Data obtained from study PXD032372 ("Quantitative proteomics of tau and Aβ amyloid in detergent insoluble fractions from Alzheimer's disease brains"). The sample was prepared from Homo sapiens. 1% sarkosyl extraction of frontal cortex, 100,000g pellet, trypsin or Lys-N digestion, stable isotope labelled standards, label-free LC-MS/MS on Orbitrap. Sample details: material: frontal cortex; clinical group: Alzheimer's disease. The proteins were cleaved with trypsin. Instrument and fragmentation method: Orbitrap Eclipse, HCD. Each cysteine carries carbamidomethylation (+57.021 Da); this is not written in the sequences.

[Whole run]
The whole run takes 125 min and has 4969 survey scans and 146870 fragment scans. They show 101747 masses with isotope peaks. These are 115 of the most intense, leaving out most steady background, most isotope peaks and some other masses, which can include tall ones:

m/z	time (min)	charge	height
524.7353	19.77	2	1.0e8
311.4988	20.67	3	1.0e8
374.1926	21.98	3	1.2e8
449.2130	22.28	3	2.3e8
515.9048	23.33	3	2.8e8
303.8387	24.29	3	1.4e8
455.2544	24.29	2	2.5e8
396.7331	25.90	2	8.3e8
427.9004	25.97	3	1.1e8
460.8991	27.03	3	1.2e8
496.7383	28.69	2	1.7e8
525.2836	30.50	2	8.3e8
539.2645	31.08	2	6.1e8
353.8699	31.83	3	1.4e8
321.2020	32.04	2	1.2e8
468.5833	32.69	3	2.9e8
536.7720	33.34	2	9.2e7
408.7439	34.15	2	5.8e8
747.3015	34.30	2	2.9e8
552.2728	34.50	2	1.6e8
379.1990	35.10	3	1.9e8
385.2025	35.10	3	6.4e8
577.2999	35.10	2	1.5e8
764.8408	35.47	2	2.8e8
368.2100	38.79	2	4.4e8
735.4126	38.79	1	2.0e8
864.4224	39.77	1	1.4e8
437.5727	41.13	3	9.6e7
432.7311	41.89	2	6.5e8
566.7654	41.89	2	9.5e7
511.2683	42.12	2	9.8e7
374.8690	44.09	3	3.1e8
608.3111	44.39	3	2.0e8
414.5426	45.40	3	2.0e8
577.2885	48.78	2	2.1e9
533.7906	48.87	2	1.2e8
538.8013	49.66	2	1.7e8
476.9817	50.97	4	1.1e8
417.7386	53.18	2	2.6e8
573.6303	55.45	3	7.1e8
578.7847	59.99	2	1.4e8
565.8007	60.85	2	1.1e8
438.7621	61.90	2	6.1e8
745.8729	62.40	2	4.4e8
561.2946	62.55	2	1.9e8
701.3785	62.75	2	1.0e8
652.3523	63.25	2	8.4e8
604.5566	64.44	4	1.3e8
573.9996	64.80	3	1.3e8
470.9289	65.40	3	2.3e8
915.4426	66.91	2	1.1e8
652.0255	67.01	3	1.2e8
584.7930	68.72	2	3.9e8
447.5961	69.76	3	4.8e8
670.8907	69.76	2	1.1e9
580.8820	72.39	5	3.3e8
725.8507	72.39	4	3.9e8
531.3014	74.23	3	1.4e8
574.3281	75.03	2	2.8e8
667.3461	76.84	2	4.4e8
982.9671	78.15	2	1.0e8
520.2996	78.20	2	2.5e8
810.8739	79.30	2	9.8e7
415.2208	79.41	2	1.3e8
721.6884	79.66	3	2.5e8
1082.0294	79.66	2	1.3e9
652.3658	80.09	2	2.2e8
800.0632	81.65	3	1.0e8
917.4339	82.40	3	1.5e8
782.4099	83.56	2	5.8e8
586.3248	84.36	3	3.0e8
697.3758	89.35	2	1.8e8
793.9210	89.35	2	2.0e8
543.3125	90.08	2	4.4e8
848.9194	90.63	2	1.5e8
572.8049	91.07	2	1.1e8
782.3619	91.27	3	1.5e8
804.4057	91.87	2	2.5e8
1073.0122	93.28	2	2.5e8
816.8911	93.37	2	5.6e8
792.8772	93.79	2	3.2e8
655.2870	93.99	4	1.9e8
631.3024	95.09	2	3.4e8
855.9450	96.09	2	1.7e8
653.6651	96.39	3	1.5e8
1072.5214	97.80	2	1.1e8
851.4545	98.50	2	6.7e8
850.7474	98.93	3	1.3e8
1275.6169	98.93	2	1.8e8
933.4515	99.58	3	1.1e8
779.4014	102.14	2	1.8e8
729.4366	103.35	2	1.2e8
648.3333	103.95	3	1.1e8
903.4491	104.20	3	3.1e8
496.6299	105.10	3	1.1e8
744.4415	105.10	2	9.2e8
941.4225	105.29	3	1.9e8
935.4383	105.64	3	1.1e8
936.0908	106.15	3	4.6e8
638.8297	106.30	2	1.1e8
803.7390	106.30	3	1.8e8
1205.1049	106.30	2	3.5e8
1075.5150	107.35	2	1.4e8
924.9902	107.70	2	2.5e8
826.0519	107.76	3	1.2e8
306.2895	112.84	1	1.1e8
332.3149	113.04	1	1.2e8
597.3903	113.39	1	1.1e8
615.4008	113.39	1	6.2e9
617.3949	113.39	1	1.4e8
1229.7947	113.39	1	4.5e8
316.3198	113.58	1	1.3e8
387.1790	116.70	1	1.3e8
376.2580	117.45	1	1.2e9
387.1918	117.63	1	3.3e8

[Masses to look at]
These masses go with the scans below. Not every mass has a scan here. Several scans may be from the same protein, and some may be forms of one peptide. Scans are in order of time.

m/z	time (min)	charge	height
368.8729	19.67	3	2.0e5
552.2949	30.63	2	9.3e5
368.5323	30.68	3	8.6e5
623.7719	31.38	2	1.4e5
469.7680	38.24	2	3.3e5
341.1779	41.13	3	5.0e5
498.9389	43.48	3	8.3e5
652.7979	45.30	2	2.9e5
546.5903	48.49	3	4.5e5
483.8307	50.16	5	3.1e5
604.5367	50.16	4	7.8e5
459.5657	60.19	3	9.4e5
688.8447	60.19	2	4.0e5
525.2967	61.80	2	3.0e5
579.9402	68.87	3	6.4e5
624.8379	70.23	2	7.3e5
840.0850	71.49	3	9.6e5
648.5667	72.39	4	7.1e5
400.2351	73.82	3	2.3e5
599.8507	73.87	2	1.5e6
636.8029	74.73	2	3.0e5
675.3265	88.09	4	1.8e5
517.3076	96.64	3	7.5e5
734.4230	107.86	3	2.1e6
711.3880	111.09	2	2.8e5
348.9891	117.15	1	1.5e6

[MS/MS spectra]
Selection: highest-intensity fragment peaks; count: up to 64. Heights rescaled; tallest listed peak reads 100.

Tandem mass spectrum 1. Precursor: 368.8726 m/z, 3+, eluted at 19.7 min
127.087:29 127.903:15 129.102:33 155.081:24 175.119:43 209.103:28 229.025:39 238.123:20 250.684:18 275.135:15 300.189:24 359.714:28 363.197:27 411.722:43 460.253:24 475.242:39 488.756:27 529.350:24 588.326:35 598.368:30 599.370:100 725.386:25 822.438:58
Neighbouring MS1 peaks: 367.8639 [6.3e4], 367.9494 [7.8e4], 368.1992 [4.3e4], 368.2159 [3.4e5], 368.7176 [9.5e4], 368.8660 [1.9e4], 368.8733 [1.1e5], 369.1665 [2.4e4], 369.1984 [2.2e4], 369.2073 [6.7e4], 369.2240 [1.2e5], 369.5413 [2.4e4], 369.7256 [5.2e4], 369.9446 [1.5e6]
Ranked matches: {"KGPPHLHYR": "99%"}
Peak assignments: 175.119 y1, 475.242 y3, 238.123 y3^2+, 588.326 y4, 725.386 y5, 363.197 y5^2+, 822.438 y6, 411.722 y6^2+, 460.253 y7^2+, 488.756 y8^2+, 127.087 int(GP-28), 155.081 int(GP)

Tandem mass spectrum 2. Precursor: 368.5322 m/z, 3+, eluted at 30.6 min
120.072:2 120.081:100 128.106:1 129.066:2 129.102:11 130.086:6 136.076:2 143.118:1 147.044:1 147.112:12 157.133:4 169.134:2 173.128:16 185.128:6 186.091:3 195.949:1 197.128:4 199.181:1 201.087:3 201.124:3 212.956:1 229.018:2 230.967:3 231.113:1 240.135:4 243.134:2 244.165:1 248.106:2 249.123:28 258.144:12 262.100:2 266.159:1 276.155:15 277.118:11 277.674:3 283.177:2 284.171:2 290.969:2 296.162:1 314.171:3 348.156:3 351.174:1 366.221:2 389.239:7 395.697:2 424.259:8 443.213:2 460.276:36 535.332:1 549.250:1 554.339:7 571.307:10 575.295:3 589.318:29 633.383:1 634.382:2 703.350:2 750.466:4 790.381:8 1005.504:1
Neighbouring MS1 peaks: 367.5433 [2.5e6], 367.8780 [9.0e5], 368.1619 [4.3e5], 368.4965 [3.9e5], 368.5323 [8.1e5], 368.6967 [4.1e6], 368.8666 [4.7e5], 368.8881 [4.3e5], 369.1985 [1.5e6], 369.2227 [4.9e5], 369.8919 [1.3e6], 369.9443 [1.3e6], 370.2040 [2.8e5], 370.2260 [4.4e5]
Ranked matches: {"SLISQYQHK": "90%"}
Peak assignments: 147.112 y1, 284.171 y2, 575.295 y4, 703.350 y5, 790.381 y6, 395.697 y6^2+, 201.124 b2, 129.102 y1-18, 130.086 y1-17, 266.159 y2-18, 173.128 a2, 136.076 Y immonium

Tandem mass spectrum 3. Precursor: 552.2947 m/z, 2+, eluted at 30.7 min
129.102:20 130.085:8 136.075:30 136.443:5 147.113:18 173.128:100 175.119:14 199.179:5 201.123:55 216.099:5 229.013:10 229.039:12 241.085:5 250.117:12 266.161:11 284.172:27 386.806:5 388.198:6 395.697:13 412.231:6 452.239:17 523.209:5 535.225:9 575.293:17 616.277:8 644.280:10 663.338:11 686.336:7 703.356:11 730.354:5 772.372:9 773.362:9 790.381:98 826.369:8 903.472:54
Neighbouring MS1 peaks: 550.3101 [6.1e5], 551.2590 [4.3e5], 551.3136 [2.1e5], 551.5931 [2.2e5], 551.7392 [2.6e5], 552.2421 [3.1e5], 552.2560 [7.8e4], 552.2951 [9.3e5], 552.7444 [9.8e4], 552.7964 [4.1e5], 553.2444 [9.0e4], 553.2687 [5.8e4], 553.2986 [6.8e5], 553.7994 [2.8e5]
The same neutral mass as scan 2, in a different charge state and at about the same time. Recurring here: that scan's b2, y1, y2, y4, y5, y6 and y6^2+.
Ranked matches: {"SLISQYQHK": "99%"}
Peak assignments: 147.113 y1, 284.172 y2, 412.231 y3, 575.293 y4, 703.356 y5, 790.381 y6, 395.697 y6^2+, 903.472 y7, 452.239 y7^2+, 201.123 b2, 129.102 y1-18, 130.085 y1-17, 266.161 y2-18, 686.336 y5-17, 772.372 y6-18, 773.362 y6-17, 173.128 a2, 216.099 int(SQ), 136.075 Y immonium

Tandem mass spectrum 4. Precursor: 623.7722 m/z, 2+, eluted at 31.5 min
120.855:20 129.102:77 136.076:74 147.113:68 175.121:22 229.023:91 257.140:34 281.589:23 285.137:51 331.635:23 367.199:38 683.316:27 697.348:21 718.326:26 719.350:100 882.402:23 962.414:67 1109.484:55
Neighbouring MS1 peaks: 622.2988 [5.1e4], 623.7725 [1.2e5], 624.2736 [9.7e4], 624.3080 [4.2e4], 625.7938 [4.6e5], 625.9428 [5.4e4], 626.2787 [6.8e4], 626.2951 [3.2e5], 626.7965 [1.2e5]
Ranked matches: {"HFEDTSYGYK": "99%"}
Peak assignments: 147.113 y1, 367.199 y3, 962.414 y8, 1109.484 y9, 285.137 b2, 129.102 y1-18, 257.140 a2, 136.076 Y immonium

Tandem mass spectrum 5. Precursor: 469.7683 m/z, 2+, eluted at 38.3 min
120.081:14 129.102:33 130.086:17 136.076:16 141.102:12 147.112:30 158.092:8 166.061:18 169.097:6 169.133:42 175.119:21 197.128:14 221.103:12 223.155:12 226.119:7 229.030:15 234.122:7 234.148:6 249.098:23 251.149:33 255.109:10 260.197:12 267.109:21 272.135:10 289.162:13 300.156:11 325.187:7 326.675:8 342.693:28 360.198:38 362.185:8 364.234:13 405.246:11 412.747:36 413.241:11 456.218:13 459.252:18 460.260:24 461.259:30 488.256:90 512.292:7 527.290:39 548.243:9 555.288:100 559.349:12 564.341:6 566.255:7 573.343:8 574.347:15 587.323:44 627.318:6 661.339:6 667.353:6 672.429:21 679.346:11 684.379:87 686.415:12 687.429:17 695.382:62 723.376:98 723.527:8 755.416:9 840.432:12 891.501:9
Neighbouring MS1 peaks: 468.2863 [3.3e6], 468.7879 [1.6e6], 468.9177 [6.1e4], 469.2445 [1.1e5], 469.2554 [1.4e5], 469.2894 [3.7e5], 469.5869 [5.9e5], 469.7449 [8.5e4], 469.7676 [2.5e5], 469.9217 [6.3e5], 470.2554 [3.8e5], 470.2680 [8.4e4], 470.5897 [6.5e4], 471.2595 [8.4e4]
Ranked matches: {"EHIEGLLK": "99%"}
Peak assignments: 147.112 y1, 260.197 y2, 559.349 y5, 672.429 y6, 405.246 y7^2+, 267.109 b2, 566.255 b5, 679.346 b6, 129.102 y1-18, 130.086 y1-17, 249.098 b2-18, 362.185 b3-18, 548.243 b5-18, 661.339 b6-18, 461.259 prec-17^2+
Apparently also in the isolation window: DRPSVPAPVQAGGR (3+), giving 175.119 y1, 272.135 b2, 289.162 y3, 360.198 y4, 456.218 b4, 488.256 y5, 555.288 b5, 587.323 y6, 684.379 y7, 723.376 b7, 755.416 y8

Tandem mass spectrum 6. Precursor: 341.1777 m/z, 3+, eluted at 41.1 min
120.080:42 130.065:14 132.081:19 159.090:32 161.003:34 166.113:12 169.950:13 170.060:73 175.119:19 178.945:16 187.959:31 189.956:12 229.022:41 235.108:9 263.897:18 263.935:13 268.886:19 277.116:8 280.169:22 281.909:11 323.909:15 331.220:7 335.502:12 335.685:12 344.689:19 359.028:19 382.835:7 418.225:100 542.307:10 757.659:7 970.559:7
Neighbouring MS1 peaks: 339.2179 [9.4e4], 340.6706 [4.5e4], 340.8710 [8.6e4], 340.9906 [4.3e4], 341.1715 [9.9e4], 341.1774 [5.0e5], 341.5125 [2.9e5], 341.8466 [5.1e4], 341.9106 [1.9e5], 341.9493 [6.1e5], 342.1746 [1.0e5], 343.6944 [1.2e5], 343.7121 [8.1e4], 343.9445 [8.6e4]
Ranked matches: {"WFEVERR": "99%"}
Peak assignments: 175.119 y1, 331.220 y2, 166.113 y2^2+, 280.169 y4^2+, 344.689 y5^2+, 418.225 y6^2+, 542.307 y4-17, 335.685 y5-18^2+, 335.502 prec-17^3+, 277.116 int(FE), 120.080 F immonium, 159.090 W immonium

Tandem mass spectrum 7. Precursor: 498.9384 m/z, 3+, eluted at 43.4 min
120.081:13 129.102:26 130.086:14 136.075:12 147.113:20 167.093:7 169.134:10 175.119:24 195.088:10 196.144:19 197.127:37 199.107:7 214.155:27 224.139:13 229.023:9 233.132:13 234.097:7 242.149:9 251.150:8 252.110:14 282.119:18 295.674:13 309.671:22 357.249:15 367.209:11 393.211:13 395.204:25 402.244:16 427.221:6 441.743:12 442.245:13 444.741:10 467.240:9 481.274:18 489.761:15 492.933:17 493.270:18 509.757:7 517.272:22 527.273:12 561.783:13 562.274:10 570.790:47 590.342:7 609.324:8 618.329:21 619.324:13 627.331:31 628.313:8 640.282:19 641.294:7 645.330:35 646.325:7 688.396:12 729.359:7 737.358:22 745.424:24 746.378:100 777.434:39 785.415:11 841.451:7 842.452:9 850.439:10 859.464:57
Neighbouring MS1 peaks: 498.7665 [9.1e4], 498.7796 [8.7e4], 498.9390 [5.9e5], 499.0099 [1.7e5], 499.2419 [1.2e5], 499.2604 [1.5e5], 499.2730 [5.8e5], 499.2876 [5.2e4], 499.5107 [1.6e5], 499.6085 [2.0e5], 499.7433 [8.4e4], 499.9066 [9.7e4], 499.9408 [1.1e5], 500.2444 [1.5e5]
Ranked matches: {"QLLSGHLTQDQVR": "99%"}
Peak assignments: 175.119 y1, 402.244 y3, 517.272 y4, 645.330 y5, 746.378 y6, 859.464 y7, 527.273 y9^2+, 570.790 y10^2+, 627.331 y11^2+, 242.149 b2, 841.451 y7-18, 489.761 y8-18^2+, 561.783 y10-18^2+, 562.274 y10-17^2+, 224.139 b2-18, 481.274 b5-18, 618.329 b6-18, 619.324 b6-17, 309.671 b6-18^2+, 214.155 a2, 492.933 prec-18^3+, 167.093 int(GH-28), 195.088 int(GH), 251.150 int(HL), 282.119 int(SGH), 395.204 int(LSGH), 493.270 prec-18^3+ isotope

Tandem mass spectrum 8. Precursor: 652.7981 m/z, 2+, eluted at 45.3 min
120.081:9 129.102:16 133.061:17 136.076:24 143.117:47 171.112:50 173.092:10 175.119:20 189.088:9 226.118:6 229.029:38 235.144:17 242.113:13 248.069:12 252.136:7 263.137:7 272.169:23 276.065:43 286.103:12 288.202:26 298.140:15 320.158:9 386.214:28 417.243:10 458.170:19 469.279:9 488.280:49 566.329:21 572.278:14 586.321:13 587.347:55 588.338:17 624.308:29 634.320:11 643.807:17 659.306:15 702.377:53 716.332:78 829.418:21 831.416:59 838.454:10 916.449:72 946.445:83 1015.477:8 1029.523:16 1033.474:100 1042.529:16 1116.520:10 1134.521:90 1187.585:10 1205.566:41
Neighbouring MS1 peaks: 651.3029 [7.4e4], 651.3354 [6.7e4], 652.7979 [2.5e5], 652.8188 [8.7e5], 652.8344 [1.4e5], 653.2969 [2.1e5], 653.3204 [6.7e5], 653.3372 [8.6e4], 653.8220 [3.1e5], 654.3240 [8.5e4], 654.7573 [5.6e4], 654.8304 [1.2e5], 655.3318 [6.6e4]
Ranked matches: {"DCISLGSGEPNR": "99%"}
Peak assignments: 175.119 y1, 386.214 y3, 572.278 y5, 659.306 y6, 716.332 y7, 829.418 y8, 916.449 y9, 1029.523 y10, 276.065 b2, 458.170 b4-18, 248.069 a2
Apparently also in the isolation window: YVGFGNTPPPQK (2+), giving 263.137 b2, 320.158 b3, 469.279 y4, 566.329 y5, 1042.529 y10

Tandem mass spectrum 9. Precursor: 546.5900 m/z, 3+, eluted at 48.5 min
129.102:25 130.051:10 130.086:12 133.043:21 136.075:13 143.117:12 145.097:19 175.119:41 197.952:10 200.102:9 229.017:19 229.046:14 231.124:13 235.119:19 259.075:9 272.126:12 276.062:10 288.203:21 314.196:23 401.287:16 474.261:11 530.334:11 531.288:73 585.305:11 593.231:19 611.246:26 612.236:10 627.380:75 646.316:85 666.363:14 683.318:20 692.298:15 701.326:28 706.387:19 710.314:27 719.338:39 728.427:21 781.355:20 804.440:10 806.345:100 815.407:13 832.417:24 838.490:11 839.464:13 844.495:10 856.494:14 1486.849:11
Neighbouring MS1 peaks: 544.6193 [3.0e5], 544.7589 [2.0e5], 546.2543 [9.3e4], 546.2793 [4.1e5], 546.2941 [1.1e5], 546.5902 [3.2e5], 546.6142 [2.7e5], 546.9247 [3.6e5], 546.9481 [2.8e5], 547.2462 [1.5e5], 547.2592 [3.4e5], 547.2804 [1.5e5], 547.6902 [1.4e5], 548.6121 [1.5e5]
Ranked matches: {"KCELSTLCDGGELR": "99%"}
Peak assignments: 175.119 y1, 288.203 y2, 531.288 y5, 646.316 y6, 806.345 y7, 719.338 b6, 832.417 b7, 701.326 b6-18, 276.062 int(CD), 133.043 C(cam) immonium

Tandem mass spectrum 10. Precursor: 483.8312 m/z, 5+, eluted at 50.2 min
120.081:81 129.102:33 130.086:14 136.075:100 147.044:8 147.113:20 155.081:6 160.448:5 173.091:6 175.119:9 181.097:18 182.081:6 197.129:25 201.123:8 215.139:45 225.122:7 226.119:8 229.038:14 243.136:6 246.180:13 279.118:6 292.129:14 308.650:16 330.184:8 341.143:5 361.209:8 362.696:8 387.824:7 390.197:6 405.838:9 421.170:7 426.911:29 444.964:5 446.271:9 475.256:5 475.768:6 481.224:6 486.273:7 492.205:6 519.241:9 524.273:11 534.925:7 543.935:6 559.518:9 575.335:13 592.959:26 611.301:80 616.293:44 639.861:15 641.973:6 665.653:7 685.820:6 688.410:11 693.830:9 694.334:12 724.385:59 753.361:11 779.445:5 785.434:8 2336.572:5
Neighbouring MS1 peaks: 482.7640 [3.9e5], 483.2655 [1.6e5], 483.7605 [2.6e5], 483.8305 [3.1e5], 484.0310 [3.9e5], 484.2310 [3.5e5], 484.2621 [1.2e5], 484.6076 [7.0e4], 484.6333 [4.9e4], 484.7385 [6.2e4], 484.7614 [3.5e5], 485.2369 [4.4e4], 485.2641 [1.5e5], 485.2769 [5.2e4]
Ranked matches: {"YQEAFFDKDYINKHPGDAEK": "99%"}
Peak assignments: 147.113 y1, 519.241 y5, 616.293 y6, 308.650 y6^2+, 753.361 y7, 693.830 y12^2+, 543.935 y14^3+, 592.959 y15^3+, 641.973 y16^3+, 665.653 y17^3+, 292.129 b2, 421.170 b3, 492.205 b4, 129.102 y1-18, 130.086 y1-17, 341.143 int(PGDA), 120.081 F immonium, 136.075 Y immonium, 694.334 y12^2+ isotope

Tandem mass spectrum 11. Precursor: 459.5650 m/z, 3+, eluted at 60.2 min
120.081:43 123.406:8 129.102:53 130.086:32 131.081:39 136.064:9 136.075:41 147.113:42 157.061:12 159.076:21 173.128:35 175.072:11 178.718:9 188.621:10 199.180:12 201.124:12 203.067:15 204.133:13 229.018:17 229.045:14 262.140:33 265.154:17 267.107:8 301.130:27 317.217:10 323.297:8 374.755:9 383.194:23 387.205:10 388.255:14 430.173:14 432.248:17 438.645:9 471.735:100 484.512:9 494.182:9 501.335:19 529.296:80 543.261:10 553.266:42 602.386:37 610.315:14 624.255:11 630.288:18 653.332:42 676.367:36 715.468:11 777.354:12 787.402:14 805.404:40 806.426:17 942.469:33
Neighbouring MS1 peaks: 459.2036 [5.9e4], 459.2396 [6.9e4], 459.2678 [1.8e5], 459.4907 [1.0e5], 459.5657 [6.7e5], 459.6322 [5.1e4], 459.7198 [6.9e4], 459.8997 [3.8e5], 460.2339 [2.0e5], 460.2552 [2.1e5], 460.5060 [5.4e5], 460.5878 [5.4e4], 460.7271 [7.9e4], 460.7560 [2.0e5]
Ranked matches: {"ASLYHEFPGLDK": "99%"}
Peak assignments: 147.113 y1, 262.140 y2, 432.248 y4, 529.296 y5, 265.154 y5^2+, 676.367 y6, 805.404 y7, 942.469 y8, 471.735 y8^2+, 553.266 y9^2+, 653.332 y11^2+, 159.076 b2, 129.102 y1-18, 130.086 y1-17, 787.402 y7-18, 131.081 a2, 173.128 int(SL-28), 201.124 int(SL), 267.107 int(HE), 301.130 int(YH), 383.194 int(PGLD), 430.173 int(YHE), 120.081 F immonium, 136.075 Y immonium

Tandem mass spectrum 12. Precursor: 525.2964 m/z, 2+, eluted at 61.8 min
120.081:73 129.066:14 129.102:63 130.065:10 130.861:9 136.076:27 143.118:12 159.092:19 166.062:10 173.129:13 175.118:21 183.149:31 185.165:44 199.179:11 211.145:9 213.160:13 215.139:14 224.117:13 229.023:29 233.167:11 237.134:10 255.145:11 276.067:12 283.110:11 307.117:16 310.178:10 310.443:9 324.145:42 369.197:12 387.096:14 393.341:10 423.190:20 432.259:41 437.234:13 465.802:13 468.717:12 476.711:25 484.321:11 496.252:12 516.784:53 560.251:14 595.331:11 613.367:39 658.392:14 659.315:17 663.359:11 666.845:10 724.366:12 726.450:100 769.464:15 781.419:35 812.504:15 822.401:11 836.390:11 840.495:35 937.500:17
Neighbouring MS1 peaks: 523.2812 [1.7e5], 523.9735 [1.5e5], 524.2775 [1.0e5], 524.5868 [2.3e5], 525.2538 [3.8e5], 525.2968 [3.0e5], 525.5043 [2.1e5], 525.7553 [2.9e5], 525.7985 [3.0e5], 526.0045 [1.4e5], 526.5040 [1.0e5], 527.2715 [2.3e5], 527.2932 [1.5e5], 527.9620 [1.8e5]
Ranked matches: {"WHLEVIPR": "99%"}
Peak assignments: 175.118 y1, 484.321 y4, 613.367 y5, 726.450 y6, 432.259 y7^2+, 324.145 b2, 437.234 b3, 255.145 y2-17, 516.784 prec-17^2+, 159.092 W immonium

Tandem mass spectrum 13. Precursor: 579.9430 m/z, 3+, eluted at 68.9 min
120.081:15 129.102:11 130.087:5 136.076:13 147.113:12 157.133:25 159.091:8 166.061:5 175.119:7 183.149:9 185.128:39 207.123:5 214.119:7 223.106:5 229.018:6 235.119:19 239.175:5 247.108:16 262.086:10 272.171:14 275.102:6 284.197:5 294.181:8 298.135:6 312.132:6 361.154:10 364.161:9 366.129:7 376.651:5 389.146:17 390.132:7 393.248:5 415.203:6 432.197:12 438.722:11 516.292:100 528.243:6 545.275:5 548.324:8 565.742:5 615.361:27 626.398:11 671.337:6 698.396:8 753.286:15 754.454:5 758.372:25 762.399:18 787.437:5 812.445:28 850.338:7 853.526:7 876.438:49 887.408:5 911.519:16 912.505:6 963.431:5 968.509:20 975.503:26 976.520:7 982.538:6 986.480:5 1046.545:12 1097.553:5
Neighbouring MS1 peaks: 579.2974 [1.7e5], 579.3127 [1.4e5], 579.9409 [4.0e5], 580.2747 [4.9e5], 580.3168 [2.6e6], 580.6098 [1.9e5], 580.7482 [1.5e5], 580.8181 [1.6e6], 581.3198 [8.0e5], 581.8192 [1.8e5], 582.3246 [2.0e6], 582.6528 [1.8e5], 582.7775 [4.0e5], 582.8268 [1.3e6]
Ranked matches: {"QYDPHEPISYDVFK": "99%"}
Peak assignments: 147.113 y1, 294.181 y2, 393.248 y3, 671.337 y5, 758.372 y6, 968.509 y8, 1097.553 y9, 129.102 y1-18, 130.087 y1-17, 275.102 b2-17, 389.146 b3-18, 390.132 b3-17, 312.132 b5-18^2+, 753.286 b6-17, 376.651 b6-18^2+, 850.338 b7-17, 963.431 b8-17, 364.161 int(PHE), 366.129 int(SYD), 120.081 F immonium, 136.076 Y immonium

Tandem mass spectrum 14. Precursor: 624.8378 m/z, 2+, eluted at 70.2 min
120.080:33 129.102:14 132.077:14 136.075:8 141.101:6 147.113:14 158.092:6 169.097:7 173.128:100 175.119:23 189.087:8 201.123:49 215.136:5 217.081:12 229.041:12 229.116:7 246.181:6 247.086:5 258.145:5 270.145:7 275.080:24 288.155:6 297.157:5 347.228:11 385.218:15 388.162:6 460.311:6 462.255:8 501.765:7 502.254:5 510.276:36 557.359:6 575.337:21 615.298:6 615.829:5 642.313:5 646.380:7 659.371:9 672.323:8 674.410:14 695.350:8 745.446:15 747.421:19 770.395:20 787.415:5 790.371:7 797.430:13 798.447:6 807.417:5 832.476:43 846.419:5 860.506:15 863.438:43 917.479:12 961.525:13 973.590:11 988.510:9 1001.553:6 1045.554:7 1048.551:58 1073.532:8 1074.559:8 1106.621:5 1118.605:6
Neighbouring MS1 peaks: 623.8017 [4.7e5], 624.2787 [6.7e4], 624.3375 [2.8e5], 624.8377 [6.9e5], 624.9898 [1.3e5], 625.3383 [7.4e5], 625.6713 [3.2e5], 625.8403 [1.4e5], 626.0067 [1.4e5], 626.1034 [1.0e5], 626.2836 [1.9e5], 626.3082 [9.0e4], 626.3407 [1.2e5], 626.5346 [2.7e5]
Ranked matches: {"SLSESAVLDSIK": "99%"}
Peak assignments: 147.113 y1, 347.228 y3, 462.255 y4, 575.337 y5, 674.410 y6, 745.446 y7, 832.476 y8, 961.525 y9, 1048.551 y10, 201.123 b2, 288.155 b3, 787.415 b8, 129.102 y1-18, 270.145 b3-18, 173.128 a2, 615.829 prec-18^2+, 189.087 int(SE-28), 217.081 int(SE), 229.116 int(LD), 258.145 int(SAV)

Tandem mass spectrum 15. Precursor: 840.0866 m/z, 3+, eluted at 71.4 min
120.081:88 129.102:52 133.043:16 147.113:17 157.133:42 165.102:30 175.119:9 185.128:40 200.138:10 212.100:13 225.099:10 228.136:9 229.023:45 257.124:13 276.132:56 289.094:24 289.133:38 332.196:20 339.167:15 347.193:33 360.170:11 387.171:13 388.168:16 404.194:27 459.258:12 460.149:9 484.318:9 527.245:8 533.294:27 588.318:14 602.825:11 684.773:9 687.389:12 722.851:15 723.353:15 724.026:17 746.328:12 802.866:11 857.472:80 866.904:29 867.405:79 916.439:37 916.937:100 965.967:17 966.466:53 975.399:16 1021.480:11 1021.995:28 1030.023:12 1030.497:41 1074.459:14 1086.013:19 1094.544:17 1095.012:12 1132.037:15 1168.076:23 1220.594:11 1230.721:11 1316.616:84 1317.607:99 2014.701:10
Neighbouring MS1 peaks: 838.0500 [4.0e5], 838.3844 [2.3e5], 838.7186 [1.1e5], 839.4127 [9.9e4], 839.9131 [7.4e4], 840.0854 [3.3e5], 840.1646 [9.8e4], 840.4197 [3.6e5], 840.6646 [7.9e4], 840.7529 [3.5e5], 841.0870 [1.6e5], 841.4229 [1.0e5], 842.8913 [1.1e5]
Ranked matches: {"ALFQQVVGACKPCSDPNLSVAEK": "99%"}
Peak assignments: 147.113 y1, 347.193 y3, 533.294 y5, 857.472 y8, 1316.616 y12, 722.851 y13^2+, 802.866 y14^2+, 866.904 y16^2+, 916.439 y17^2+, 965.967 y18^2+, 185.128 b2, 332.196 b3, 588.318 b5, 687.389 b6, 129.102 y1-18, 1021.480 y19-17^2+, 157.133 a2, 228.136 int(VGA), 289.094 int(GAC), 360.170 int(ACK), 388.168 int(VGAC), 404.194 int(FQQ), 460.149 int(PCSD), 120.081 F immonium, 133.043 C(cam) immonium, 723.353 y13^2+ isotope, 1317.607 y12 isotope

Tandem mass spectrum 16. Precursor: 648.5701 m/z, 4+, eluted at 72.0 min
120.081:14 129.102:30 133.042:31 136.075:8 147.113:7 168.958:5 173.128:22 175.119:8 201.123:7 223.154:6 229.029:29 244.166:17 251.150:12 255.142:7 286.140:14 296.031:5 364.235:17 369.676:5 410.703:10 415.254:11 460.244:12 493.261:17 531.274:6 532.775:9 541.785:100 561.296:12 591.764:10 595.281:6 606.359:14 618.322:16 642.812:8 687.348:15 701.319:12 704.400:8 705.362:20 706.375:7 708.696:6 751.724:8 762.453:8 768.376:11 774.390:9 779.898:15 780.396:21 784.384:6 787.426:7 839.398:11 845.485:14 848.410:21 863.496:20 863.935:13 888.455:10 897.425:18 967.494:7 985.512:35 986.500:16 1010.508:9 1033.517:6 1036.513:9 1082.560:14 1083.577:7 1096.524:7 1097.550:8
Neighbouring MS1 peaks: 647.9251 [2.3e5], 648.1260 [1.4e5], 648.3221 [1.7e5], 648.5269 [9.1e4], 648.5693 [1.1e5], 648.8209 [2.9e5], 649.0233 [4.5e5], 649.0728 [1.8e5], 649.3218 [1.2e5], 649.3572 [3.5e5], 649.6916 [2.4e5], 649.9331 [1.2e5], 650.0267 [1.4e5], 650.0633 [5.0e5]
Ranked matches: {"ASLYHEFPGLDKLSPACSGTSTPR": "90%"}
Peak assignments: 175.119 y1, 460.244 y4, 561.296 y5, 618.322 y6, 705.362 y7, 1010.508 y19^2+, 701.319 b6, 848.410 b7, 779.898 b14^2+, 863.935 b16^2+, 255.142 y2-17, 687.348 y7-18, 1097.550 b10-18, 244.166 a3, 286.140 int(GLD), 120.081 F immonium, 133.042 C(cam) immonium, 136.075 Y immonium, 780.396 b14^2+ isotope
Apparently also in the isolation window: LHIIEVGTPPTGNQPFPK (3+), giving 147.113 y1, 251.150 b2, 364.235 b3, 606.359 b5, 762.453 b7, 863.496 b8, 888.455 y8, 985.512 y9, 1082.560 y10

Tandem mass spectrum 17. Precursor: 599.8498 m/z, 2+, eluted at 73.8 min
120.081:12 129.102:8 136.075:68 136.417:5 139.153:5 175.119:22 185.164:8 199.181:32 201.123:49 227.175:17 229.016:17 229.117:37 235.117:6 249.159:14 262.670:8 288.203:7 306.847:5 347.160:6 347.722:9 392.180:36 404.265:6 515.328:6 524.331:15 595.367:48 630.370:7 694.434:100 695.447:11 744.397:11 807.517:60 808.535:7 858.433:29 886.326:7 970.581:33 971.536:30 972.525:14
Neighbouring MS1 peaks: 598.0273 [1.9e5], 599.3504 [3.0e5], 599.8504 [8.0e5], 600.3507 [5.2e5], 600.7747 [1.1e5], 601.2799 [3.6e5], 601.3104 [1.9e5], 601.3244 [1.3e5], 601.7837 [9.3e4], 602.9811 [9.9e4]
Ranked matches: {"DLYIVAHVIR": "99%"}
Peak assignments: 175.119 y1, 288.203 y2, 524.331 y4, 595.367 y5, 694.434 y6, 347.722 y6^2+, 807.517 y7, 404.265 y7^2+, 970.581 y8, 229.117 b2, 392.180 b3, 201.123 a2, 136.075 Y immonium

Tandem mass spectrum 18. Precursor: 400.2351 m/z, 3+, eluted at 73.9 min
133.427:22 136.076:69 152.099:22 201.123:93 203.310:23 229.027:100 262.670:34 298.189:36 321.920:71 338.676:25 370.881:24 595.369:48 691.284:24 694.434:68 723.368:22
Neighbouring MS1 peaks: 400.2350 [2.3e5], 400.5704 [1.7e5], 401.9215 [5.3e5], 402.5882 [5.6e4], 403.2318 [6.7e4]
Ranked matches: {"DLYIVAHVIR": "90%"}
Peak assignments: 262.670 y4^2+, 595.369 y5, 298.189 y5^2+, 694.434 y6, 201.123 a2, 136.076 Y immonium

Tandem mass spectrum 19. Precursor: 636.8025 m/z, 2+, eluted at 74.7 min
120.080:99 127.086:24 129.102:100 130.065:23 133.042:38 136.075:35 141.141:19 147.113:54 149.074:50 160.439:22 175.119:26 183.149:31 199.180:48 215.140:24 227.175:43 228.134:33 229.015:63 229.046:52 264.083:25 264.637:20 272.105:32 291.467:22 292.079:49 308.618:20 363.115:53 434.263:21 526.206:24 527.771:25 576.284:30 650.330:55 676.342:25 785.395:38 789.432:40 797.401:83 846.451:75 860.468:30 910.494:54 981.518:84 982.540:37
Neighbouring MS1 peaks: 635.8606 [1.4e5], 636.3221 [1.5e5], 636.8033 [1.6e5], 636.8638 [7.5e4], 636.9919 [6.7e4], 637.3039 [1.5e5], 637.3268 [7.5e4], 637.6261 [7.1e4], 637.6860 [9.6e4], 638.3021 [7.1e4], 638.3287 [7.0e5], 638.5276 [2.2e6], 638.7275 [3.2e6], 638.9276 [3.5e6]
Ranked matches: {"MCALFTDLSSK": "99%"}
Peak assignments: 147.113 y1, 434.263 y4, 650.330 y6, 797.401 y7, 910.494 y8, 981.518 y9, 292.079 b2, 363.115 b3, 129.102 y1-18, 264.083 a2, 120.080 F immonium, 133.042 C(cam) immonium

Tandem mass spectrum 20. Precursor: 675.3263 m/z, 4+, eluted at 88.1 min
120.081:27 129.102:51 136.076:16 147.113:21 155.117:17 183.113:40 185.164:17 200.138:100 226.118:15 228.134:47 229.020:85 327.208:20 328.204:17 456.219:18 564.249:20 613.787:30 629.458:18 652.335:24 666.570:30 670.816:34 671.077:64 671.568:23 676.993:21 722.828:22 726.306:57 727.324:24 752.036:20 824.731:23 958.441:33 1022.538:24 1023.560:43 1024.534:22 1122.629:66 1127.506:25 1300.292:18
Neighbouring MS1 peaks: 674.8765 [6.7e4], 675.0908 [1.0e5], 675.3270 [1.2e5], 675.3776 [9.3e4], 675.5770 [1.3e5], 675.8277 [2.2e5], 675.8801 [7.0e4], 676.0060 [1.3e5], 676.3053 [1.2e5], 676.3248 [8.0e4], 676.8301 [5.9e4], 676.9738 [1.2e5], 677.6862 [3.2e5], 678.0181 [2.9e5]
Ranked matches: {"QVEAELIDKLDSMVSEGKGDESYR": "90%"}
Peak assignments: 726.306 y6, 456.219 y8^2+, 1127.506 y10, 564.249 y10^2+, 613.787 y11^2+, 722.828 y13^2+, 958.441 y17^2+, 676.993 y18^3+, 228.134 b2, 652.335 b6-18, 200.138 a2, 670.816 prec-18^4+, 671.077 prec-17^4+, 136.076 Y immonium

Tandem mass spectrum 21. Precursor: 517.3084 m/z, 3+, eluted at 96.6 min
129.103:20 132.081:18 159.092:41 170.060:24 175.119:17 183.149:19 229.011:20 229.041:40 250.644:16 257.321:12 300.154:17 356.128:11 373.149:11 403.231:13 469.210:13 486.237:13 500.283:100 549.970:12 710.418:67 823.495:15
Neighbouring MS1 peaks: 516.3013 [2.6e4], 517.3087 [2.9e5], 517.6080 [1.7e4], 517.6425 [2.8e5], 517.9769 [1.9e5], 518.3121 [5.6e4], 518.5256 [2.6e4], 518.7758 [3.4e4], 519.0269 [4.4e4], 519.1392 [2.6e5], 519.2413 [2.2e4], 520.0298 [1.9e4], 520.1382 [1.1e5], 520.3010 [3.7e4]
Ranked matches: {"WGEIIKLPIPIDR": "99%"}
Peak assignments: 175.119 y1, 403.231 y3, 500.283 y4, 250.644 y4^2+, 710.418 y6, 823.495 y7, 373.149 b3, 486.237 b4, 300.154 int(GEI), 159.092 W immonium

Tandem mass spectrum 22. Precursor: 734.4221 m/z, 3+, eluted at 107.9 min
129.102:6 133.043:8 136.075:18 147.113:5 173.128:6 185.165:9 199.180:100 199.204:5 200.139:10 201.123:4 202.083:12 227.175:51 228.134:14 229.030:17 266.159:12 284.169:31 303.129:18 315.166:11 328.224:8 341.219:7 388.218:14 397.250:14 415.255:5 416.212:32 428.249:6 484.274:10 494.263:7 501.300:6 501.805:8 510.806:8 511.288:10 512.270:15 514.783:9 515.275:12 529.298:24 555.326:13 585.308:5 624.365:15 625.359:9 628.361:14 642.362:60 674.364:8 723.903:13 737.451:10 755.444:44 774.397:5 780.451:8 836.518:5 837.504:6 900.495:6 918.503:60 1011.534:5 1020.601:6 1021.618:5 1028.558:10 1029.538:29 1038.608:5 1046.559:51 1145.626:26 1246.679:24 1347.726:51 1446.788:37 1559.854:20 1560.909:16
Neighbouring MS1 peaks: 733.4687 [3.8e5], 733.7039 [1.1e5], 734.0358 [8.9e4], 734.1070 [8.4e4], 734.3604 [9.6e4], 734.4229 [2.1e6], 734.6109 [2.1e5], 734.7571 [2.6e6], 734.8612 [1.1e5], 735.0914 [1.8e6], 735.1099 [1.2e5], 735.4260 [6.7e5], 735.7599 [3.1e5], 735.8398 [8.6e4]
Ranked matches: {"LLTSNIIVTTVQYLSSALHK": "99%"}
Peak assignments: 147.113 y1, 284.169 y2, 397.250 y3, 555.326 y5, 642.362 y6, 755.444 y7, 918.503 y8, 1046.559 y9, 1145.626 y10, 1246.679 y11, 1347.726 y12, 674.364 y12^2+, 1446.788 y13, 723.903 y13^2+, 1559.854 y14, 780.451 y14^2+, 227.175 b2, 328.224 b3, 415.255 b4, 529.298 b5, 129.102 y1-18, 266.159 y2-18, 900.495 y8-18, 1028.558 y9-18, 1029.538 y9-17, 514.783 y9-18^2+, 515.275 y9-17^2+, 511.288 b5-18, 512.270 b5-17, 624.365 b6-18, 625.359 b6-17, 737.451 b7-18, 836.518 b8-18, 837.504 b8-17, 1038.608 b10-18, 199.180 a2, 501.300 a5, 173.128 int(VT-28), 200.139 int(NI-28), 201.123 int(VT), 202.083 int(SN), 228.134 int(NI), 303.129 int(TSN), 315.166 int(SNI), 341.219 int(NII), 416.212 int(LTSN), 428.249 int(SNII), 136.075 Y immonium

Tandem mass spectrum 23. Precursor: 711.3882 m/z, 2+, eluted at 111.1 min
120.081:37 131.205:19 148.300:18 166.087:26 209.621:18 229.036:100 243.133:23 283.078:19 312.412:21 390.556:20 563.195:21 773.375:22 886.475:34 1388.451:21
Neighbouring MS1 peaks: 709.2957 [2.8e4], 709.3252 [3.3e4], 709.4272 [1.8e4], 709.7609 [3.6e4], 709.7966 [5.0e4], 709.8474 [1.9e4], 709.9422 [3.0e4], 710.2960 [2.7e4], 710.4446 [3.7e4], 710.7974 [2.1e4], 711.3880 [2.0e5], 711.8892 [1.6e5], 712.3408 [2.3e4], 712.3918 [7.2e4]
Ranked matches: {"ELLICSGILGSIF": "85%"}
Peak assignments: 166.087 y1, 243.133 b2, 773.375 b7, 886.475 b8, 120.081 F immonium

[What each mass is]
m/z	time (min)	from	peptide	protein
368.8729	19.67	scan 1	KGPPHLHYR	DOCK3
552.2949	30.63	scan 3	SLISQYQHK	DOCK3
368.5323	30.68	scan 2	SLISQYQHK	DOCK3
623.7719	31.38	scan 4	HFEDTSYGYK	SESN1
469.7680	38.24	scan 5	EHIEGLLK	SESN1
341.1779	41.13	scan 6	WFEVERR	DOCK3
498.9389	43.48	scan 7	QLLSGHLTQDQVR	DOCK3
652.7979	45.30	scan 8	DCISLGSGEPNR	DOCK3
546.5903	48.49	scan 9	KCELSTLCDGGELR	DGKG
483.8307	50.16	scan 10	YQEAFFDKDYINKHPGDAEK	DOCK3
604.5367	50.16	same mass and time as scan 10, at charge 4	YQEAFFDKDYINKHPGDAEK	DOCK3
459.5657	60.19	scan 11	ASLYHEFPGLDK	DOCK3
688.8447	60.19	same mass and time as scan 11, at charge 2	ASLYHEFPGLDK	DOCK3
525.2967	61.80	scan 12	WHLEVIPR	DGKG
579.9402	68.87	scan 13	QYDPHEPISYDVFK	DGKG
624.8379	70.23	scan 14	SLSESAVLDSIK	DOCK3
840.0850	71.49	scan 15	ALFQQVVGACKPCSDPNLSVAEK	DOCK3
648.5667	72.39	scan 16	ASLYHEFPGLDKLSPACSGTSTPR	DOCK3
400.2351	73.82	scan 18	DLYIVAHVIR	DOCK3
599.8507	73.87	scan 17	DLYIVAHVIR	DOCK3
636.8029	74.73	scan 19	MCALFTDLSSK	DOCK3
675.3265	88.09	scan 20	QVEAELIDKLDSMVSEGKGDESYR	DOCK3
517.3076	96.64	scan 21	WGEIIKLPIPIDR	DOCK3
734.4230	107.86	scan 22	LLTSNIIVTTVQYLSSALHK	DOCK3
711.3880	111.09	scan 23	ELLICSGILGSIF	DOCK3
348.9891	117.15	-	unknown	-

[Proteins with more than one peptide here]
- Scans 1, 2, 3, 6, 7, 8, 10, 11, 14, 15, 16, 17, 18, 19, 20, 21, 22 and 23: 16 peptides of Dedicator of cytokinesis protein 3 (DOCK3, Q8IZD9). These scans cover residues 128-140, 271-281, 286-295, 306-314, 460-471, 487-499, 872-884, 1002-1021, 1134-1157, 1493-1499, 1523-1531, 1559-1578, 1624-1647, 1811-1833 and 1938-1949 of its 2030 residues.
- Scans 4 and 5: 2 peptides of Sestrin-1 (SESN1, Q9Y6P5). These scans cover residues 181-188 and 328-337 of its 492 residues.
- Scans 9, 12 and 13: 3 peptides of Diacylglycerol kinase gamma (DGKG, P49619). These scans cover residues 43-56, 376-389 and 558-565 of its 791 residues.